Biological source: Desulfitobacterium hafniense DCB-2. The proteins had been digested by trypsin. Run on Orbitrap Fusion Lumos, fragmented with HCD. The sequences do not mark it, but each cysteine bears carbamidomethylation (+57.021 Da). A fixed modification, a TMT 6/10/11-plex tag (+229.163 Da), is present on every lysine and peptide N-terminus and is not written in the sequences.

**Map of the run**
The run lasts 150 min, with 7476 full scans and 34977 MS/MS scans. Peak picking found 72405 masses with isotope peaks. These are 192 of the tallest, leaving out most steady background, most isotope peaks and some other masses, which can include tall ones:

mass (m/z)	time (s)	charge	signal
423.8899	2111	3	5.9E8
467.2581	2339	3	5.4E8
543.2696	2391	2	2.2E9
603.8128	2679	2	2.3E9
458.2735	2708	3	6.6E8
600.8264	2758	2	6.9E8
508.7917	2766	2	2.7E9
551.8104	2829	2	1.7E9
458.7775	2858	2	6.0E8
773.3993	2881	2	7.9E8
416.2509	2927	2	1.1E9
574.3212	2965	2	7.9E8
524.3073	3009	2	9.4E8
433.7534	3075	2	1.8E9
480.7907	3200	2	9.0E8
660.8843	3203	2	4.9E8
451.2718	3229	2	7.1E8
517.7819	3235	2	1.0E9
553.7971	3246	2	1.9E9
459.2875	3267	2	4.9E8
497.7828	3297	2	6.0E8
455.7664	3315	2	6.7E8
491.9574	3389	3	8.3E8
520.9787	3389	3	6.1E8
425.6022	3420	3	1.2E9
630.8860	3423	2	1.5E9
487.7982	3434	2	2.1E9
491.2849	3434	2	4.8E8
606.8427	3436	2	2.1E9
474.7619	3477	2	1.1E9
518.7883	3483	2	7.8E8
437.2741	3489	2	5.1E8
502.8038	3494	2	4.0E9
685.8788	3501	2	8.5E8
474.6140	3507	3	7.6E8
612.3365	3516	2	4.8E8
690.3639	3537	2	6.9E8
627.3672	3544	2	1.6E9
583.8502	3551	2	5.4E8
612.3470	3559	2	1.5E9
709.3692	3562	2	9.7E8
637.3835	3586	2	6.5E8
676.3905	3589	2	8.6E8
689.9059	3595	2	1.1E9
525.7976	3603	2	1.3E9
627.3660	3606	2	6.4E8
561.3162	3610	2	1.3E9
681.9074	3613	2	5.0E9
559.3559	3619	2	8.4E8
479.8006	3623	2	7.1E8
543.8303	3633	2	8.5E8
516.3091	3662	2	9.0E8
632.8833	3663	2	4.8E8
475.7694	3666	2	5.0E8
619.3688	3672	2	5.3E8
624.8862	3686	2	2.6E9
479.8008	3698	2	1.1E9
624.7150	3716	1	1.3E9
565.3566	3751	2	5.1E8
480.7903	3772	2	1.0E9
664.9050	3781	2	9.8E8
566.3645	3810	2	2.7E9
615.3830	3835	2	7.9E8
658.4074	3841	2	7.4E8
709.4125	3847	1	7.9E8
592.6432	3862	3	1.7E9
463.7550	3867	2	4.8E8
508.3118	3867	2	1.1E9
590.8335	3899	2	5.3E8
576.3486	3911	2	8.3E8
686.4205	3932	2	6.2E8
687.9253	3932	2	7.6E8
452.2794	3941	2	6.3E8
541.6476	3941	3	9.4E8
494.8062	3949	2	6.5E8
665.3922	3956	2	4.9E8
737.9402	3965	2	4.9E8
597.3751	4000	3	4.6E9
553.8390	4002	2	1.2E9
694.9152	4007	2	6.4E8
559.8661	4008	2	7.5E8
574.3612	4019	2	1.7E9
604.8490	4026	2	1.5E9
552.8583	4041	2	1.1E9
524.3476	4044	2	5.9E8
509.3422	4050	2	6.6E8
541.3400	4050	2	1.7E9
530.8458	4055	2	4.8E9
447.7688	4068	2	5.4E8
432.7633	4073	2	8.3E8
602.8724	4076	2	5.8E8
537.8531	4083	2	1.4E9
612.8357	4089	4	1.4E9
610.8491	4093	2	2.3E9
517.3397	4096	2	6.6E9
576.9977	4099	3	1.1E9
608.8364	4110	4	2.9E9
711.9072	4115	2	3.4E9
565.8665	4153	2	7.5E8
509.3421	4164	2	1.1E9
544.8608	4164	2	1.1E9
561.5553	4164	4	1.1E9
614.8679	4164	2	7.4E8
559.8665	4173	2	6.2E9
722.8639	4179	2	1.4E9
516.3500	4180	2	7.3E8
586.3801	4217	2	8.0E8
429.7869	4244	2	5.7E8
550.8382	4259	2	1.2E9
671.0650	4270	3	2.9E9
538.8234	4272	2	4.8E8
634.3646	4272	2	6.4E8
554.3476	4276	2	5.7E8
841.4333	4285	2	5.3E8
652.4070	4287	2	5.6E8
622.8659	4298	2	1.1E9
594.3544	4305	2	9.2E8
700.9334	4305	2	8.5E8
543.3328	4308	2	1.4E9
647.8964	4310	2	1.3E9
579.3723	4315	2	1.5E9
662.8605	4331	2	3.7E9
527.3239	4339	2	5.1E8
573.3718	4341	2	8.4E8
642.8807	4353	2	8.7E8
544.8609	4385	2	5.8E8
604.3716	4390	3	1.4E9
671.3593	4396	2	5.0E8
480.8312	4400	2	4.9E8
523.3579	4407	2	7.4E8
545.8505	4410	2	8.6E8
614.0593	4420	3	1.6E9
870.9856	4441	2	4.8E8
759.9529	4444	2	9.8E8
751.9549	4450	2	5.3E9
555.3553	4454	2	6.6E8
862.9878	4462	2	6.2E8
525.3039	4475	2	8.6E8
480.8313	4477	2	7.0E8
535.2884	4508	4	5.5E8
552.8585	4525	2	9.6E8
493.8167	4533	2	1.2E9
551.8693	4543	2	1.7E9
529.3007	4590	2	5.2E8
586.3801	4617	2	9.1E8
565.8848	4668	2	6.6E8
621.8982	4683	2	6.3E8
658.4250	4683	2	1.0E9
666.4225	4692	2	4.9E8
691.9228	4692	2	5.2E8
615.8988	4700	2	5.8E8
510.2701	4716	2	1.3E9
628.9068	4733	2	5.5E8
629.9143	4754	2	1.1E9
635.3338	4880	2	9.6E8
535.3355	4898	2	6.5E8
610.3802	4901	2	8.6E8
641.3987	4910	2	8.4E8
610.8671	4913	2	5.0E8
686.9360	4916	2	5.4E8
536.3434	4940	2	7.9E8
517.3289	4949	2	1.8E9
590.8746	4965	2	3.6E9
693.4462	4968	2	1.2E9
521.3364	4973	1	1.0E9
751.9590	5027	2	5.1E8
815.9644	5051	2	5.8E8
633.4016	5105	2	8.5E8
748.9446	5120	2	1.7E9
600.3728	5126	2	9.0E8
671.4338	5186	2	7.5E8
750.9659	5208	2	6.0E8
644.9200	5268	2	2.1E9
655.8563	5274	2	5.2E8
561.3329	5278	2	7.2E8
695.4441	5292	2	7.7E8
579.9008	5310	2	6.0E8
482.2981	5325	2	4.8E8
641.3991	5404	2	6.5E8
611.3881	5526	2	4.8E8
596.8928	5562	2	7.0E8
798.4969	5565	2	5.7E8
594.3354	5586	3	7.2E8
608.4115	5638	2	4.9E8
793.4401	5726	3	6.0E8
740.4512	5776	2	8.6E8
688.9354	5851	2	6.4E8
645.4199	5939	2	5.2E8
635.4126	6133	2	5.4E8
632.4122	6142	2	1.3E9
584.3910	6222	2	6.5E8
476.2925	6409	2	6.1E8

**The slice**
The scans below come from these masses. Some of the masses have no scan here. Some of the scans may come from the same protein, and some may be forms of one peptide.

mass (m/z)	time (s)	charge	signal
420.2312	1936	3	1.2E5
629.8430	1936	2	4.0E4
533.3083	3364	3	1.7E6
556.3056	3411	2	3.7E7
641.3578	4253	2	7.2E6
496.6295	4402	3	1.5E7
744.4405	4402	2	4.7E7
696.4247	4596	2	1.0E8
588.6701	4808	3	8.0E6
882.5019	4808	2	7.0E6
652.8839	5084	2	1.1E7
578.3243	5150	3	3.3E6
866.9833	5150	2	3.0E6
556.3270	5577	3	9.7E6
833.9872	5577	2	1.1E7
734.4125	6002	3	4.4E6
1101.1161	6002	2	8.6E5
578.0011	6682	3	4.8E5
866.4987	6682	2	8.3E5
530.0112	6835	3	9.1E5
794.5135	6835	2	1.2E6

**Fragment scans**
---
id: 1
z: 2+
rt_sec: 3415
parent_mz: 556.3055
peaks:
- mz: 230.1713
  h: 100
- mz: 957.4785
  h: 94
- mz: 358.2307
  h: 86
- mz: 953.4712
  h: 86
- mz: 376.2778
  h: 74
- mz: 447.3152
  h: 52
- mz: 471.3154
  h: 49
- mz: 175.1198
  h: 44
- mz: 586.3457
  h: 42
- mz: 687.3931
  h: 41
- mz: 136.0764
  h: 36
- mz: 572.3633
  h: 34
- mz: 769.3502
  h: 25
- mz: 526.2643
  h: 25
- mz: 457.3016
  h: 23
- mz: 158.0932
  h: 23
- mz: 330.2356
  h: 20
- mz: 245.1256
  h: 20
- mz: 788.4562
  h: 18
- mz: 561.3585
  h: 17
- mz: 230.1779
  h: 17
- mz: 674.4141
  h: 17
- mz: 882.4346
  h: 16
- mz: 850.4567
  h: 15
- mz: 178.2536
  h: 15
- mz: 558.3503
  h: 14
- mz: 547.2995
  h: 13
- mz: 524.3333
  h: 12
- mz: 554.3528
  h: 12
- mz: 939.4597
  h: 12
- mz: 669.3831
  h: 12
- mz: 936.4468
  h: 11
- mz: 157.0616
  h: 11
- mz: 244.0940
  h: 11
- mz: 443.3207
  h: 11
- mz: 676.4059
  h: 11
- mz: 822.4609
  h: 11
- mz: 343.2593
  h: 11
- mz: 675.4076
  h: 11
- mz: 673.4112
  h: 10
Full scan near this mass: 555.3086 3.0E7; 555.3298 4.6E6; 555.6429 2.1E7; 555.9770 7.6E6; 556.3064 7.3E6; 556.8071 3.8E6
Ions assigned:
- 136.08: imm(Y)
- 158.09: y1-NH3
- 175.12: y1
- 230.17: cleaved tag
- 245.13: y2-NH3
- 343.26: b1
- 457.30: b2
- 526.26: y4
- 547.30: parent-H2O++
- 558.35: a3
- 586.35: b3
- 669.38: b4-H2O
- 687.39: b4
- 769.35: y6
- 822.46: a5
- 850.46: b5
Proposed sequence: LNETYSR (prob. 0.99)
Protein: ATP-dependent Clp protease proteolytic subunit 1 (clpP1, Q250C6)

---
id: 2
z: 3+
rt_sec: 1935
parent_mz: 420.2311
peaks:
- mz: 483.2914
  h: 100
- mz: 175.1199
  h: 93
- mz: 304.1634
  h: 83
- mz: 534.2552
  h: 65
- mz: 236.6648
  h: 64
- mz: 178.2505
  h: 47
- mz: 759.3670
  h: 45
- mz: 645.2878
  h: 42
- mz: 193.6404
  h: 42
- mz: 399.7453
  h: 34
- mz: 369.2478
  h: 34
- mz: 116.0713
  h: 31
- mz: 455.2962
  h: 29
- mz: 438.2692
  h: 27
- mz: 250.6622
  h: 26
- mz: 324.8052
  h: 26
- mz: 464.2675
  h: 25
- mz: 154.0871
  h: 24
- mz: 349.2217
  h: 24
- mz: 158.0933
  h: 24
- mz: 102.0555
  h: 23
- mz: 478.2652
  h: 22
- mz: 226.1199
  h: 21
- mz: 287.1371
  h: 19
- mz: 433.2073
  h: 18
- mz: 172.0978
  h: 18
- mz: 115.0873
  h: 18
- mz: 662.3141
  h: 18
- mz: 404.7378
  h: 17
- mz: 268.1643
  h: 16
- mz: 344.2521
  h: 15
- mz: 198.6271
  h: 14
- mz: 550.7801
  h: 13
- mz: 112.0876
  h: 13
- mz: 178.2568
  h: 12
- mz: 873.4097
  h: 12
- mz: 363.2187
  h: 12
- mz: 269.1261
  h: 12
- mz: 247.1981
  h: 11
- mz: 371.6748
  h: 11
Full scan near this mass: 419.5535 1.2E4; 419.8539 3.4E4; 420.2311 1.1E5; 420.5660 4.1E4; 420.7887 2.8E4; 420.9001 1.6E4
Ions assigned:
- 102.06: imm(E)
- 112.09: imm(R-NH3)
- 158.09: y1-NH3
- 175.12: y1
- 193.64: b1++
- 226.12: int(PQ)
- 250.66: b2++
- 287.14: y2-NH3
- 304.16: y2
- 363.22: b4++
- 371.67: y6-NH3++
- 404.74: b5-H2O++
- 433.21: y3
- 478.27: b6++
- 483.29: b2-NH3
- 534.26: y4
- 645.29: y5-NH3
- 662.31: y5
- 759.37: y6
- 873.41: y7
Proposed sequence: RNPQTQ(+0.98)ER (prob. 0.99)
Protein: Flavin-dependent thymidylate synthase (thyX, B8G1U4)

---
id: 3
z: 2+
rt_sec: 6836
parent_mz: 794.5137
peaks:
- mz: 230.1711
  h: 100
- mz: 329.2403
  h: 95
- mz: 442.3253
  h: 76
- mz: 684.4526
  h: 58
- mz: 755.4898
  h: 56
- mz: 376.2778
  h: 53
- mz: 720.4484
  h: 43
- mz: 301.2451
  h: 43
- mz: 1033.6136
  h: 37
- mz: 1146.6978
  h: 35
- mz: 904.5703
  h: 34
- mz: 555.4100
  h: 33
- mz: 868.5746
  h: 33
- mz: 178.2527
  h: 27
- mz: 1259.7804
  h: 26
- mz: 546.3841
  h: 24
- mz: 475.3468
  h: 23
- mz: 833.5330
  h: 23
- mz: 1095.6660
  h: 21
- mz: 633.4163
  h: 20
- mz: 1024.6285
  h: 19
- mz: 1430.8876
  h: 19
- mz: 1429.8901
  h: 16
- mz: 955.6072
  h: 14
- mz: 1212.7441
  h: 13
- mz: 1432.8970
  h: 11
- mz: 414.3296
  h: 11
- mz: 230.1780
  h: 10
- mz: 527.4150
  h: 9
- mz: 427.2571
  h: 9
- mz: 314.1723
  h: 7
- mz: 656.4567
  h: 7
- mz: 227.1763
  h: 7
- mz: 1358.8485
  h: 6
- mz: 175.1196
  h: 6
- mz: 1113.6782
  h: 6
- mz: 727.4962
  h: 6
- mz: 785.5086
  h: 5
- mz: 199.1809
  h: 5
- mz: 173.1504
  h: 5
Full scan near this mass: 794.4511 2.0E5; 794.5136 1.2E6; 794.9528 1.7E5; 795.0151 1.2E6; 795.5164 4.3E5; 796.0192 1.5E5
Ions assigned:
- 199.18: int(II-CO)
- 227.18: int(II)
- 230.17: cleaved tag
- 301.25: a1
- 314.17: int(IEA)
- 329.24: b1
- 376.28: y1
- 414.33: a2
- 427.26: int(IIEA)
- 442.33: b2
- 475.35: y2
- 527.42: a3
- 546.38: y3
- 555.41: b3
- 633.42: y4
- 656.46: a4
- 684.45: b4
- 720.45: y5
- 727.50: a5
- 755.49: b5
- 785.51: parent-H2O++
- 833.53: y6
- 868.57: b6
- 904.57: y7
- 955.61: b7
- 1024.63: b8-H2O
- 1033.61: y8
- 1095.67: b9-H2O
- 1113.68: b9
- 1146.70: y9
- 1212.74: b10
- 1259.78: y10
Proposed sequence: VIIEAISSAVK (prob. 0.99)
Protein: Methyl-accepting chemotaxis sensory transducer (Dhaf_1521, B8FP48)

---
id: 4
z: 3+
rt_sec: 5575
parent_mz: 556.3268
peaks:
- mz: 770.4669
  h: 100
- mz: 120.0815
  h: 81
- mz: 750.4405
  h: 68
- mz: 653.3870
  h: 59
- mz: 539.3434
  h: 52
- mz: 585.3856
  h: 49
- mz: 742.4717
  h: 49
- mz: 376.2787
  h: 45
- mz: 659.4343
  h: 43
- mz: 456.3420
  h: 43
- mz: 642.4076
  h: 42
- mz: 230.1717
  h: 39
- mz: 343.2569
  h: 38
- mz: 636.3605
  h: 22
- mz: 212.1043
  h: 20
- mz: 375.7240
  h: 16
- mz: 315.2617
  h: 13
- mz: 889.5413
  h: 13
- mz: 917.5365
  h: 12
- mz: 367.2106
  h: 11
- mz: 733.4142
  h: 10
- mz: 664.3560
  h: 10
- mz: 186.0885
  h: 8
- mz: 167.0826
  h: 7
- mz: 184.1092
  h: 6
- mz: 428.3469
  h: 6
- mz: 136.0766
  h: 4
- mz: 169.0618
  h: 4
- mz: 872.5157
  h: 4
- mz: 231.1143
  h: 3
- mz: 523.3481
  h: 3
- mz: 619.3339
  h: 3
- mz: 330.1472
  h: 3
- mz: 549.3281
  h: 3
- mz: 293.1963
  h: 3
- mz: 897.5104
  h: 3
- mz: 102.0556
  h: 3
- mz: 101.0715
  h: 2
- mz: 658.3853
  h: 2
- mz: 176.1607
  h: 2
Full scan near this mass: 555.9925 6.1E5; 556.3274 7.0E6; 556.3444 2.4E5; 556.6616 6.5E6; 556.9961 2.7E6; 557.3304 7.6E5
Ions assigned:
- 101.07: imm(Q)
- 102.06: imm(E)
- 120.08: imm(F)
- 136.08: imm(Y)
- 184.11: int(PN-CO)
- 186.09: int(GQ)
- 212.10: int(PN)
- 230.17: cleaved tag
- 315.26: a1
- 343.26: b1
- 367.21: y4-NH3++
- 375.72: y4++
- 376.28: y1
- 428.35: a2
- 456.34: b2
- 539.34: y2
- 585.39: b3
- 636.36: y3-NH3
- 642.41: b4
- 653.39: y3
- 733.41: y4-NH3
- 742.47: a5
- 750.44: y4
- 770.47: b5
- 889.54: a6
- 897.51: y5
- 917.54: b6
Proposed sequence: LIEGQFPNYK (prob. 0.99)
Protein: Beta sliding clamp (Dhaf_0002, B8FXW7)

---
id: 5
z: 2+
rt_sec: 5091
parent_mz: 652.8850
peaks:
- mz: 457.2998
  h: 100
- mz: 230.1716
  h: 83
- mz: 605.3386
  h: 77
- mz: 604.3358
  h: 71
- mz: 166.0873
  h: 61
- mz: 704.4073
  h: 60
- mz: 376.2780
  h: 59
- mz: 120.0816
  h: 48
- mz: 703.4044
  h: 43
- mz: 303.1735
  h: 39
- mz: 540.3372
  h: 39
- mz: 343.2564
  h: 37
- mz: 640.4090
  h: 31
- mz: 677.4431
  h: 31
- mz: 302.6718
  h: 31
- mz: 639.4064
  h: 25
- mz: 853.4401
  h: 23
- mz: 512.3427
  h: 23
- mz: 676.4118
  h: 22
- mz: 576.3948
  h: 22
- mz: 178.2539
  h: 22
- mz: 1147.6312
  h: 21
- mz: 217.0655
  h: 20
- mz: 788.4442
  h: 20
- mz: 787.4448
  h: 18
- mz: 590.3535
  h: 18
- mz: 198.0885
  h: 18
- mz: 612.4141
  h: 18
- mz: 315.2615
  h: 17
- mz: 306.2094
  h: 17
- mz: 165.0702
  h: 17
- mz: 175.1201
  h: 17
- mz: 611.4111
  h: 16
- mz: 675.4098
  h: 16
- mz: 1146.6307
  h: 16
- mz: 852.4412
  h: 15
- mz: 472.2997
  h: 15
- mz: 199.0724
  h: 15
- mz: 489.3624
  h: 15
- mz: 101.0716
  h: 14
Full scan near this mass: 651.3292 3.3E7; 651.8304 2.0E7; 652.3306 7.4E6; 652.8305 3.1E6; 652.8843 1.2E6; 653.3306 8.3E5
Ions assigned:
- 101.07: imm(Q)
- 120.08: imm(F)
- 175.12: y1
- 230.17: cleaved tag
- 590.35: b4
Proposed sequence: GFGVVAQEIR (prob. 0.60); else another sequence or form (prob. 0.40)
Protein: Methyl-accepting chemotaxis sensory transducer (Dhaf_1521, B8FP48), if the peptide is right

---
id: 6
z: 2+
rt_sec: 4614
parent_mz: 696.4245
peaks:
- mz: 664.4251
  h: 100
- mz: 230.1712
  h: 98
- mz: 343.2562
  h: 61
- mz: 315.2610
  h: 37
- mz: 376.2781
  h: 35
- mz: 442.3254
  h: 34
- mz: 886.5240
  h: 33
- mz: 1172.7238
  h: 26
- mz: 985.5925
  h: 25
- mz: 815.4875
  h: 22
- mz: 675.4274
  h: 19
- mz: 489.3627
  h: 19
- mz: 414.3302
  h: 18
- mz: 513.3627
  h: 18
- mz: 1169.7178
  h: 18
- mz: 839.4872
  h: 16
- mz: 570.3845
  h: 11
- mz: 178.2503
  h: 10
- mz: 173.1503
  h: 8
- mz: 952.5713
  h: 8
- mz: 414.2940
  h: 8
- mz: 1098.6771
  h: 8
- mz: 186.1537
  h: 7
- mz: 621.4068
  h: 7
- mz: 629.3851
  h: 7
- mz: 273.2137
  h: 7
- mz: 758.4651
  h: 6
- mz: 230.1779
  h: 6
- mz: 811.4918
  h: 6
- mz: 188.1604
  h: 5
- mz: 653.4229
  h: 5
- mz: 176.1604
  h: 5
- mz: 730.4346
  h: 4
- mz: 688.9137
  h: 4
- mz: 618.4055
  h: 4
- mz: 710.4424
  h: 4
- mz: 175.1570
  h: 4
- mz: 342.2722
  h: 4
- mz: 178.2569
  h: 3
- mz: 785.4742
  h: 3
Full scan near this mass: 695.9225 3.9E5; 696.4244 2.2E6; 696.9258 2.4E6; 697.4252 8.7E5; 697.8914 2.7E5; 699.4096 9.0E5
Ions assigned:
- 230.17: cleaved tag
- 315.26: a1
- 343.26: b1
- 376.28: y1
- 414.33: a2
- 442.33: b2
- 489.36: y2
- 513.36: b3
- 570.38: b4
- 618.41: y3
- 653.42: b5-CH4SO
- 664.43: parent-CH4SO++
- 675.43: y4
- 710.44: b6-CH4SO
- 758.47: y5-CH4SO
- 815.49: y6-CH4SO
- 839.49: b7-CH4SO
- 886.52: y7-CH4SO
- 952.57: b8-CH4SO
- 985.59: y8-CH4SO
Proposed sequence: LVAGM(+15.99)GEIK (prob. 0.99)
Protein: Probable glycine dehydrogenase (decarboxylating) subunit 1 (gcvPA, B8FT31)

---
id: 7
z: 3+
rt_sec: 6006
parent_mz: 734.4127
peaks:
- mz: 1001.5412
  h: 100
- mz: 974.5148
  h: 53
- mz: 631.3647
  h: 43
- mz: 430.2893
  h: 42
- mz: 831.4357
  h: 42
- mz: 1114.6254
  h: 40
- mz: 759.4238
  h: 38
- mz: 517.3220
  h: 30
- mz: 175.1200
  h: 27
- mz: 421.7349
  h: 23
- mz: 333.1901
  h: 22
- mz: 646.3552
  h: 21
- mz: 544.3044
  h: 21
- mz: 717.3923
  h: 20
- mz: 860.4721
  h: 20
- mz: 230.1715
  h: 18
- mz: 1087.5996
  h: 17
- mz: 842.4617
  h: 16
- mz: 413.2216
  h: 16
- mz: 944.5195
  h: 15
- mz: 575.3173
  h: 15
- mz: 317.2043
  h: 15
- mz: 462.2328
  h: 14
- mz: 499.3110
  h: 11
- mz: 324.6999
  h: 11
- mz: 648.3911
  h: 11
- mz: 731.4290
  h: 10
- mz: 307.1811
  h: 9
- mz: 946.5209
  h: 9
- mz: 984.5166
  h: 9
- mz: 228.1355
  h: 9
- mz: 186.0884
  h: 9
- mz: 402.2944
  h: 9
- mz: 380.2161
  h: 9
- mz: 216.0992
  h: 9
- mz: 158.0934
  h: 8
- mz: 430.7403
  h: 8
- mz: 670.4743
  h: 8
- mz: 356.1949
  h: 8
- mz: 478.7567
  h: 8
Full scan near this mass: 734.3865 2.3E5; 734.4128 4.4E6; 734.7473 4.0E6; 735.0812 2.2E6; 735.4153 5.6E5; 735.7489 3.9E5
Ions assigned:
- 158.09: y1-NH3
- 175.12: y1
- 186.09: int(NA)
- 216.10: int(TN)
- 228.14: int(NL)
- 230.17: cleaved tag
- 317.20: b1
- 333.19: y3
- 356.19: int(GLNA)
- 402.29: a2
- 430.29: b2
- 462.23: y4
- 499.31: b3-H2O
- 517.32: b3
- 575.32: y5
- 631.36: b4
- 646.36: y6
- 717.39: y7
- 731.43: a5
- 759.42: b5
- 831.44: y8
- 842.46: b6-H2O
- 860.47: b6
- 944.52: y9
- 946.52: a7
- 974.51: b7
- 984.52: y10-NH3
- 1001.54: y10
- 1087.60: b8
- 1114.63: y11
Proposed sequence: SISNQTNLLGLNAAIESAR (prob. 0.99)
Protein: Methyl-accepting chemotaxis sensory transducer (Dhaf_1521, B8FP48)

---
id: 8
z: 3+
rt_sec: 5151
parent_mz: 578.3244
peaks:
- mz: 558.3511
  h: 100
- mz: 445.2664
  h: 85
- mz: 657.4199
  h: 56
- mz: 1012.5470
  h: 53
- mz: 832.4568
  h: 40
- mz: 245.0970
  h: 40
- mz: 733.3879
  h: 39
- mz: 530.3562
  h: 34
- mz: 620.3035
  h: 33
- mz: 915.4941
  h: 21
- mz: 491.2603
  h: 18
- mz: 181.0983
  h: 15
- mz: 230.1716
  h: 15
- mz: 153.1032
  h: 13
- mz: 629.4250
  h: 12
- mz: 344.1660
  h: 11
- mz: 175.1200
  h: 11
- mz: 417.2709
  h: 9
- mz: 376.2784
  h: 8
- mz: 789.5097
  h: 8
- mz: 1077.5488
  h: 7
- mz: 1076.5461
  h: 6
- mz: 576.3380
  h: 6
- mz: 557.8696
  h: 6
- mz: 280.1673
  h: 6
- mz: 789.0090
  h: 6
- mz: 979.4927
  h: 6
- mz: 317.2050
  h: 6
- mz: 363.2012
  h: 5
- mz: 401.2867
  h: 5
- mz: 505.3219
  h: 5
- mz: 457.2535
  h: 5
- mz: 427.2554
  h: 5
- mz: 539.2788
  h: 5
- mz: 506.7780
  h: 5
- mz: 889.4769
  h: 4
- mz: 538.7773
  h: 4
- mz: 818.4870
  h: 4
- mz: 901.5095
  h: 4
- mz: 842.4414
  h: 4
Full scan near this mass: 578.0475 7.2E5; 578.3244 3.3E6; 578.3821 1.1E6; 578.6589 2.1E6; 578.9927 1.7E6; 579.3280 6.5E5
Ions assigned:
- 175.12: y1
- 230.17: cleaved tag
- 245.10: int(PM(+15.99))
- 317.21: b1
- 344.17: int(VPM(+15.99))
- 363.20: y3
- 417.27: a2
- 427.26: b2-H2O
- 445.27: b2
- 457.25: int(LVPM(+15.99))
- 491.26: y4
- 506.78: y9-CH4SO++
- 530.36: a3
- 538.78: y9++
- 539.28: y9++ isotope
- 558.35: b3
- 620.30: y5
- 629.43: a4
- 657.42: b4
- 733.39: y6
- 832.46: y7
- 901.51: b6
- 915.49: y8-CH4SO
- 979.49: y8
- 1012.55: y9-CH4SO
- 1076.55: y9
- 1077.55: y9 isotope
Proposed sequence: SQLVPM(+15.99)VIEQTSR (prob. 0.99)
Protein: ATP-dependent Clp protease proteolytic subunit 1 (clpP1, Q250C6)

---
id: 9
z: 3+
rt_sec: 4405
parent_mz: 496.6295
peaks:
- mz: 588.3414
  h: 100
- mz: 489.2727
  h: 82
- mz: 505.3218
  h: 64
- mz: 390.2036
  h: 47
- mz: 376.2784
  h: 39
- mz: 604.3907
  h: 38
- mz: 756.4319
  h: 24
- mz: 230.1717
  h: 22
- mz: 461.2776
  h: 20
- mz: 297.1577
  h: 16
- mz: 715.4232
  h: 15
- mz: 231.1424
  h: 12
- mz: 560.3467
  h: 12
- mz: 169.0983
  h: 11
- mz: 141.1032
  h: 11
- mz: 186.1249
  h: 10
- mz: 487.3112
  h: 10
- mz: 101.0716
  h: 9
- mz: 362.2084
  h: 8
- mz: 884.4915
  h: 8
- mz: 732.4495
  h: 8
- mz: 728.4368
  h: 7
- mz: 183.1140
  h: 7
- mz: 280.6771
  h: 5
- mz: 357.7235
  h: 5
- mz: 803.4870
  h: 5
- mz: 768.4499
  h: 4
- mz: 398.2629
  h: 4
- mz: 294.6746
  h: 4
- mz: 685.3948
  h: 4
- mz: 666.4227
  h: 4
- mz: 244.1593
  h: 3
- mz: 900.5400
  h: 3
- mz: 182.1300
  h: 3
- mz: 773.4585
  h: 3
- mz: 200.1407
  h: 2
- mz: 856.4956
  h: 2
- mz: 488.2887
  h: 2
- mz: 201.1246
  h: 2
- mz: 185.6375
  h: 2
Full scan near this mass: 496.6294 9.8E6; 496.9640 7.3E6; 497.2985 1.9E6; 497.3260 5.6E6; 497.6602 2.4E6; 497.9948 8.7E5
Ions assigned:
- 101.07: imm(Q)
- 141.10: int(PA-CO)
- 169.10: int(PA)
- 230.17: cleaved tag
- 244.16: y2-H2O++
- 297.16: int(PAQ)
- 357.72: y4-H2O++
- 362.21: a1
- 376.28: y1
- 390.20: b1
- 461.28: a2
- 487.31: y2-H2O
- 489.27: b2
- 505.32: y2
- 560.35: a3
- 588.34: b3
- 604.39: y3
- 685.39: b4
- 715.42: y4-NH3
- 728.44: a5
- 732.45: y4
- 756.43: b5
- 803.49: y5
- 856.50: a6
- 884.49: b6
- 900.54: y6
Proposed sequence: CVVPAQVEK (prob. 0.99)
Protein: Beta sliding clamp (Dhaf_0002, B8FXW7)

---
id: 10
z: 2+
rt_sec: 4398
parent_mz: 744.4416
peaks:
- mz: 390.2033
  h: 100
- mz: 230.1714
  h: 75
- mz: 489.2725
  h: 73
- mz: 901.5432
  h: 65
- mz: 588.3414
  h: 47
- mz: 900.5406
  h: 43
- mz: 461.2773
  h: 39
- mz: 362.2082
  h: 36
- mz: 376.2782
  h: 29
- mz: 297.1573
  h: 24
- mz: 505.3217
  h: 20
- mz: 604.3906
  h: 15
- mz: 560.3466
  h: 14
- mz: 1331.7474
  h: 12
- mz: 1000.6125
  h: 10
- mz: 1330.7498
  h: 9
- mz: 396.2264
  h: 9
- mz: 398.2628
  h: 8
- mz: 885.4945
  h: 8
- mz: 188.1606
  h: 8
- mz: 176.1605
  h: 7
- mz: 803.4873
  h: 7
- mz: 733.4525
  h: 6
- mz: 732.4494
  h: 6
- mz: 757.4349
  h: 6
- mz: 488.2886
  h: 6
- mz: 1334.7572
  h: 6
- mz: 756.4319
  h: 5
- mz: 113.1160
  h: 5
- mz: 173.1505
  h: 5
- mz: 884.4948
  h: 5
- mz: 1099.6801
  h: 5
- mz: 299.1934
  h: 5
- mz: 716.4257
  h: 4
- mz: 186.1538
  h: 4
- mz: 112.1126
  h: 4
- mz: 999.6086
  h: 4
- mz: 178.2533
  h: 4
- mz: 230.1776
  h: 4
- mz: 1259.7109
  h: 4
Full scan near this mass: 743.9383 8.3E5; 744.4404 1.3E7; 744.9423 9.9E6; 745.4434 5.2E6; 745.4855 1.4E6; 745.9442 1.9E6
Same neutral mass as scan 9, in a different charge state and at about the same time. Recurring here: that scan's b5, b6, y1, y2, y3, y4, y5 and y6.
Ions assigned:
- 230.17: cleaved tag
- 297.16: int(PAQ)
- 362.21: a1
- 376.28: y1
- 390.20: b1
- 396.23: int(VPAQ)
- 461.28: a2
- 489.27: b2
- 505.32: y2
- 560.35: a3
- 588.34: b3
- 604.39: y3
- 732.45: y4
- 756.43: b5
- 803.49: y5
- 884.49: b6
- 900.54: y6
- 999.61: y7
Proposed sequence: CVVPAQVEK (prob. 0.99)
Protein: Beta sliding clamp (Dhaf_0002, B8FXW7)

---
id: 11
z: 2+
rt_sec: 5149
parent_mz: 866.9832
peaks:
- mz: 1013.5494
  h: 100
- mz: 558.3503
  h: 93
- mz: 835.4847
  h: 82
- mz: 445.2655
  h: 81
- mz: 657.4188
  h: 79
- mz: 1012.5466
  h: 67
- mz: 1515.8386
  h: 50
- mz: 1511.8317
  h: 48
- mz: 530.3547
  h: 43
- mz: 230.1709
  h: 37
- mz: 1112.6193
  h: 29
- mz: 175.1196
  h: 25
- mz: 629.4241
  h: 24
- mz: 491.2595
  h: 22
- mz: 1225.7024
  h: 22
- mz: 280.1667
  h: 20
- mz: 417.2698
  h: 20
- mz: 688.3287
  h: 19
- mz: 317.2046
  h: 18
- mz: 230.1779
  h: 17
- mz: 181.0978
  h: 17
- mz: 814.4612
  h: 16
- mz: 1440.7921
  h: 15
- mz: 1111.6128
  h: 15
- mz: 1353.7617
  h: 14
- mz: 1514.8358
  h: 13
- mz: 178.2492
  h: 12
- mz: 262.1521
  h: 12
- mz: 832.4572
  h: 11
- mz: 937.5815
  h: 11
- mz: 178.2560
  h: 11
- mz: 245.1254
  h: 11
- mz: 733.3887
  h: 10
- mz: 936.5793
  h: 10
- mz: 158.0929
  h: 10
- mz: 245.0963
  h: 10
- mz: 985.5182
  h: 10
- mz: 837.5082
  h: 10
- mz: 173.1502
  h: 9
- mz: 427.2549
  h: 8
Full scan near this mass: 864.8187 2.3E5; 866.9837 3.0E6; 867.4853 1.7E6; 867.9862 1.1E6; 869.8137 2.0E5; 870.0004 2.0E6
The same neutral mass as scan 8, in a different charge state and at about the same time. The peaks in common include that scan's b1, b2, b3, b4, y1, y4, y6 and y7.
Ions assigned:
- 158.09: y1-NH3
- 175.12: y1
- 230.17: cleaved tag
- 245.13: y2-NH3
- 262.15: y2
- 317.20: b1
- 417.27: a2
- 427.25: b2-H2O
- 445.27: b2
- 491.26: y4
- 530.35: a3
- 558.35: b3
- 629.42: a4
- 657.42: b4
- 733.39: y6
- 832.46: y7
- 837.51: b6-CH4SO
- 936.58: b7-CH4SO
- 937.58: b7-CH4SO isotope
- 1012.55: y9-CH4SO
- 1111.61: y10-CH4SO
Proposed sequence: SQLVPM(+15.99)VIEQTSR (prob. 0.99)
Protein: ATP-dependent Clp protease proteolytic subunit 1 (clpP1, Q250C6)

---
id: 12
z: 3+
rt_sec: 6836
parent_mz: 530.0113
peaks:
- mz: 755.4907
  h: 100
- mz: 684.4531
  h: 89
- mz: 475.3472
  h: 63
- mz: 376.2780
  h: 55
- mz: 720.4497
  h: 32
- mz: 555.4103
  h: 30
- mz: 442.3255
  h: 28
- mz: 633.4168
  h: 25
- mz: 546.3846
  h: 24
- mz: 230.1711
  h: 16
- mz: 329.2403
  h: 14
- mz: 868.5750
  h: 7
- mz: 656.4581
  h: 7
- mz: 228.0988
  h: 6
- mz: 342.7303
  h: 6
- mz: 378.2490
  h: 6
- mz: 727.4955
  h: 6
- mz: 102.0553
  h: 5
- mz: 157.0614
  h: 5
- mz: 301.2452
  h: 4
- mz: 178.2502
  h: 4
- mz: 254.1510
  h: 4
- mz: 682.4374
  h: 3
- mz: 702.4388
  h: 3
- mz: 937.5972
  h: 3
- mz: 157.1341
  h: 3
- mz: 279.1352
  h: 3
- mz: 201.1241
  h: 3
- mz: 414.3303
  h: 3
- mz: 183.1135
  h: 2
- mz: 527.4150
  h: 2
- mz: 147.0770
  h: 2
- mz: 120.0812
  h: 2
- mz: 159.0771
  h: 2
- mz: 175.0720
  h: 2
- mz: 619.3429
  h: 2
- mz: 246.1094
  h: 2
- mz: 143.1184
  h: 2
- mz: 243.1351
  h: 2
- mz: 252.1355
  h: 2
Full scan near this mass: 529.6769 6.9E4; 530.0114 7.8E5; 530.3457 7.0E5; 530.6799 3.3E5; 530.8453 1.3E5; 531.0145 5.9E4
The same neutral mass as scan 3, in a different charge state and at about the same time. Shared peaks include that scan's b4, b5, b6, y1, y2, y3, y4 and y5.
Ions assigned:
- 102.06: imm(E)
- 147.08: int(SS-CO)
- 157.06: int(SS-H2O)
- 159.08: int(SA)
- 175.07: int(SS)
- 183.11: int(IS-H2O)
- 201.12: int(IS)
- 228.10: int(SSA-H2O)
- 230.17: cleaved tag
- 243.14: int(IE)
- 246.11: int(SSA)
- 301.25: a1
- 329.24: b1
- 376.28: y1
- 414.33: a2
- 442.33: b2
- 475.35: y2
- 527.42: a3
- 546.38: y3
- 555.41: b3
- 633.42: y4
- 656.46: a4
- 684.45: b4
- 702.44: y5-H2O
- 720.45: y5
- 727.50: a5
- 755.49: b5
- 868.58: b6
- 937.60: b7-H2O
Proposed sequence: VIIEAISSAVK (prob. 0.99)
Protein: Methyl-accepting chemotaxis sensory transducer (Dhaf_1521, B8FP48)

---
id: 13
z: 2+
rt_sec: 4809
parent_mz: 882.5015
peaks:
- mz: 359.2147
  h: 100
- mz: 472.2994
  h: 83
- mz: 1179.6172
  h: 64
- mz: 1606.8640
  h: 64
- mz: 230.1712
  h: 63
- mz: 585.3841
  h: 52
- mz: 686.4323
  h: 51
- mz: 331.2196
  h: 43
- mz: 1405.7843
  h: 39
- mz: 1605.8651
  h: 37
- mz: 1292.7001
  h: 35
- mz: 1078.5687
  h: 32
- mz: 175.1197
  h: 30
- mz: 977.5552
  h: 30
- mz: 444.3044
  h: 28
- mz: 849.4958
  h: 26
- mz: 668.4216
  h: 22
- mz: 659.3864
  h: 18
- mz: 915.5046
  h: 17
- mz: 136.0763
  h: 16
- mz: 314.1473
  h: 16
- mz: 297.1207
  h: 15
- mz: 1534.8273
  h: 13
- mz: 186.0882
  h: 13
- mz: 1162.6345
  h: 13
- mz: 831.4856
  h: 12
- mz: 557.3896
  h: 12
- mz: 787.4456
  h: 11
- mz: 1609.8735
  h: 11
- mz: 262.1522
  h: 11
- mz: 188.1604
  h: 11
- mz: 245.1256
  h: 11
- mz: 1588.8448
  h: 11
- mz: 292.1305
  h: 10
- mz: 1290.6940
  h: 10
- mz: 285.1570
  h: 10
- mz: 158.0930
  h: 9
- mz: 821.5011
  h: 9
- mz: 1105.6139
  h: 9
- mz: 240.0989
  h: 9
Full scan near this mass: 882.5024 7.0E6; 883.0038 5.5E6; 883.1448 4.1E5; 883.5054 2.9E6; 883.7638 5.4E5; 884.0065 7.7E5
Ions assigned:
- 136.08: imm(Y)
- 158.09: y1-NH3
- 175.12: y1
- 186.09: int(QG)
- 230.17: cleaved tag
- 245.13: y2-NH3
- 262.15: y2
- 285.16: int(GQV)
- 292.13: int(YQ)
- 314.15: int(QQG)
- 331.22: a1
- 359.21: b1
- 444.30: a2
- 472.30: b2
- 557.39: a3
- 585.38: b3
- 659.39: y6
- 668.42: b4-H2O
- 686.43: b4
- 787.45: y7
- 821.50: a5
- 831.49: b5-H2O
- 849.50: b5
- 915.50: y8
- 977.56: b6
- 1078.57: y9
- 1105.61: b7
- 1162.63: b8
- 1179.62: y10
- 1290.69: b9
- 1292.70: y11
- 1405.78: y12
Proposed sequence: ELITYQQGQVISR (prob. 0.99)
Protein: Cupin 2 conserved barrel domain protein (Dhaf_1128, B8FZW4)

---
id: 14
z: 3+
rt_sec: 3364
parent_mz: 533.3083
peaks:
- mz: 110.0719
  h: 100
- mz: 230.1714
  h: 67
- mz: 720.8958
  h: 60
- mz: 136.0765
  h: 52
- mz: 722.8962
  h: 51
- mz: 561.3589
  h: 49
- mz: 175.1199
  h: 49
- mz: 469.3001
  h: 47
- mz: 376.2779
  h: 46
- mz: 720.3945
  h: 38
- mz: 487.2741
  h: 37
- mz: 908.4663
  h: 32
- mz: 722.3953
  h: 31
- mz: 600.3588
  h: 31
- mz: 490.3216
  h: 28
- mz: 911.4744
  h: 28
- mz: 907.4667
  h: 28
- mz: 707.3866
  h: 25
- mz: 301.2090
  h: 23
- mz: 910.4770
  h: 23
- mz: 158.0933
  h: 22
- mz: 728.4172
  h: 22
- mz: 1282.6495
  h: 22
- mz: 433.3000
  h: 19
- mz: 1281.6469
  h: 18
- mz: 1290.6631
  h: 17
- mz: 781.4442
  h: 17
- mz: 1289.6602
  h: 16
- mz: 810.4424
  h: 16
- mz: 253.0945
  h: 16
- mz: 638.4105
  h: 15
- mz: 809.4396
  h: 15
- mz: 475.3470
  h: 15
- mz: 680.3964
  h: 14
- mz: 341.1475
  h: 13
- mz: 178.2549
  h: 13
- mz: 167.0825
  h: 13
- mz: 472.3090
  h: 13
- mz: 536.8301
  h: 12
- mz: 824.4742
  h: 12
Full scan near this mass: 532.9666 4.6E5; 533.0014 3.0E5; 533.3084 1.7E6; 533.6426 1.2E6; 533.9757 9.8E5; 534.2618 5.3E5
Ions assigned:
- 136.08: imm(Y)
- 158.09: y1-NH3
- 175.12: y1
- 230.17: cleaved tag
- 472.31: b4++
- 536.83: b5++
Proposed sequence: EKLNETYSR (prob. 0.90)
Protein: ATP-dependent Clp protease proteolytic subunit 1 (clpP1, Q250C6)
Probable co-eluting peptide: EGAIQYR, charge 2, m/z 533.30; its peaks: b3 487.27, b4 600.36, y6 707.39, b5 728.42

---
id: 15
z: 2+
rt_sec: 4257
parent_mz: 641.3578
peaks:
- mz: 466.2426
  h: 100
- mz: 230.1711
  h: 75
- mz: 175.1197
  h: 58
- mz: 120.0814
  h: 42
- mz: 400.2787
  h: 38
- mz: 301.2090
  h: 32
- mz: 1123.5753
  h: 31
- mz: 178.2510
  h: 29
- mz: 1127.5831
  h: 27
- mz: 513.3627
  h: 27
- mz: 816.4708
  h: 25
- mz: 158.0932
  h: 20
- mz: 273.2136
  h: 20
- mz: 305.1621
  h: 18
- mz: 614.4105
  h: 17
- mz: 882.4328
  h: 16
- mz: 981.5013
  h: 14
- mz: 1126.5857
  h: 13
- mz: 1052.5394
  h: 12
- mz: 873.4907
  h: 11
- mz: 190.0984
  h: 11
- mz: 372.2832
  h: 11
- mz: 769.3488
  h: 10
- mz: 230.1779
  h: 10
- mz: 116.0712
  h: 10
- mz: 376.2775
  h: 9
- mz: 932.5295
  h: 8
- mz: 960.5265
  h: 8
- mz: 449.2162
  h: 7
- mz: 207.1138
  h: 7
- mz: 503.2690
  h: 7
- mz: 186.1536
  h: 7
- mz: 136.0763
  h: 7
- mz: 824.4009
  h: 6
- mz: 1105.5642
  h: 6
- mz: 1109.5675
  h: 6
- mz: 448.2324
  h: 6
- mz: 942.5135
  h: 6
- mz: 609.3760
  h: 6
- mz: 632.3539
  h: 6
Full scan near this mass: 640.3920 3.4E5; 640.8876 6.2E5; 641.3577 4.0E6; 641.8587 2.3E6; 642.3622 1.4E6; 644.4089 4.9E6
Ions assigned:
- 120.08: imm(F)
- 158.09: y1-NH3
- 175.12: y1
- 230.17: cleaved tag
- 273.21: a1
- 301.21: b1
- 305.16: y2-NH3
- 372.28: a2
- 400.28: b2
- 448.23: y4-H2O
- 449.22: y4-NH3
- 466.24: y4
- 513.36: b3
- 614.41: b4
- 632.35: parent-H2O++
- 769.35: y7
- 816.47: b6
- 873.49: b7
- 882.43: y8
- 932.53: a8
- 942.51: b8-H2O
- 960.53: b8
- 981.50: y9
Proposed sequence: AVITSDGSFR (prob. 0.99)
Protein: Acetyl-coenzyme A synthetase (acsA, B8FTY5)

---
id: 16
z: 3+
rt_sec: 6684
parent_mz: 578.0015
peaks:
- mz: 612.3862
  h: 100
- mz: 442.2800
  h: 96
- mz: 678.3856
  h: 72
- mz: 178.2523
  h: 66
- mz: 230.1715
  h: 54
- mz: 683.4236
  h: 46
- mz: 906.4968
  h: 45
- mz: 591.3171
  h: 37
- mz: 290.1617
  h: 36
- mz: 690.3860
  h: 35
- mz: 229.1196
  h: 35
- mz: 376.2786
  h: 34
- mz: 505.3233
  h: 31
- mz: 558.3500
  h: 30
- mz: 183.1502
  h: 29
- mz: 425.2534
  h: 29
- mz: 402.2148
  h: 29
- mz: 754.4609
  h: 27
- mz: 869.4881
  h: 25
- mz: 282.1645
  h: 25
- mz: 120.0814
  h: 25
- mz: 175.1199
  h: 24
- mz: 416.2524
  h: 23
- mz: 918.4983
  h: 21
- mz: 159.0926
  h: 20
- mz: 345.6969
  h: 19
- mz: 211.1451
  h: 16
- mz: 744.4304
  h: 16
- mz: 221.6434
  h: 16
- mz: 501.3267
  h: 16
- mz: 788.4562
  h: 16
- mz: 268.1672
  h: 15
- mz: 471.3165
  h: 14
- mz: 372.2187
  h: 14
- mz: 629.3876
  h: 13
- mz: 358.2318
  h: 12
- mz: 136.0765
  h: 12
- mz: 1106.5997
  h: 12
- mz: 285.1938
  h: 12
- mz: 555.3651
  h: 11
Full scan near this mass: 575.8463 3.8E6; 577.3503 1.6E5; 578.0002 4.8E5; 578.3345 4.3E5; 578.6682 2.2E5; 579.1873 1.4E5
Ions assigned:
- 159.09: imm(W)
- 230.17: cleaved tag
- 358.23: b1
- 376.28: y1
- 471.32: b2
- 505.32: y2
- 558.35: b3
- 744.43: b4
- 788.46: y4
Proposed sequence: QLSWLSPWEK (prob. 0.90)
Protein: Acetyl-coenzyme A synthetase (acsA, B8FTY5)

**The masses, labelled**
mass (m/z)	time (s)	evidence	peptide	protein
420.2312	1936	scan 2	RNPQTQ(+0.98)ER	thyX
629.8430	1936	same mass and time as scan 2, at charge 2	RNPQTQ(+0.98)ER	thyX
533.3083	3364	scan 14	EKLNETYSR	clpP1
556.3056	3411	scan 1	LNETYSR	clpP1
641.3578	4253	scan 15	AVITSDGSFR	acsA
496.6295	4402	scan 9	CVVPAQVEK	Beta sliding clamp (B8FXW7)
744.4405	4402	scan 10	CVVPAQVEK	Beta sliding clamp (B8FXW7)
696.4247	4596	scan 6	LVAGM(+15.99)GEIK	gcvPA
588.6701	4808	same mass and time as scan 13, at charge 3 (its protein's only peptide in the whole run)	ELITYQQGQVISR	Cupin 2 conserved barrel domain protein (B8FZW4) (rests on one peptide)
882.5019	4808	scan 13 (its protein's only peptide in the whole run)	ELITYQQGQVISR	Cupin 2 conserved barrel domain protein (B8FZW4) (rests on one peptide)
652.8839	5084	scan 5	GFGVVAQEIR (uncertain)	Methyl-accepting chemotaxis sensory transducer (B8FP48), if the peptide is right
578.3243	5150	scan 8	SQLVPM(+15.99)VIEQTSR	clpP1
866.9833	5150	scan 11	SQLVPM(+15.99)VIEQTSR	clpP1
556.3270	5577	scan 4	LIEGQFPNYK	Beta sliding clamp (B8FXW7)
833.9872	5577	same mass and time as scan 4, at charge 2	LIEGQFPNYK	Beta sliding clamp (B8FXW7)
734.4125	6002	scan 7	SISNQTNLLGLNAAIESAR	Methyl-accepting chemotaxis sensory transducer (B8FP48)
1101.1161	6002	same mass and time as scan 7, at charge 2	SISNQTNLLGLNAAIESAR	Methyl-accepting chemotaxis sensory transducer (B8FP48)
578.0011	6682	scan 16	QLSWLSPWEK	acsA
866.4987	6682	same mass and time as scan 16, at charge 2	QLSWLSPWEK	acsA
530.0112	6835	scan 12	VIIEAISSAVK	Methyl-accepting chemotaxis sensory transducer (B8FP48)
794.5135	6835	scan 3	VIIEAISSAVK	Methyl-accepting chemotaxis sensory transducer (B8FP48)

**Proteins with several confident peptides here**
- Scans 1, 8, 11 and 14: 3 peptides of ATP-dependent Clp protease proteolytic subunit 1 (clpP1, Q250C6). These scans cover residues 2-14 and 151-159 of its 193 residues.
- Scans 3, 7 and 12: 2 peptides of Methyl-accepting chemotaxis sensory transducer (Dhaf_1521, B8FP48). These scans cover residues 170-188 and 219-229 of its 273 residues. Scan 5 may belong here too.
- Scans 4, 9 and 10: 2 peptides of Beta sliding clamp (Dhaf_0002, B8FXW7). These scans cover residues 55-63 and 235-244 of its 367 residues.
- Scans 15 and 16: 2 peptides of Acetyl-coenzyme A synthetase (acsA, B8FTY5). These scans cover residues 49-58 and 182-191 of its 643 residues.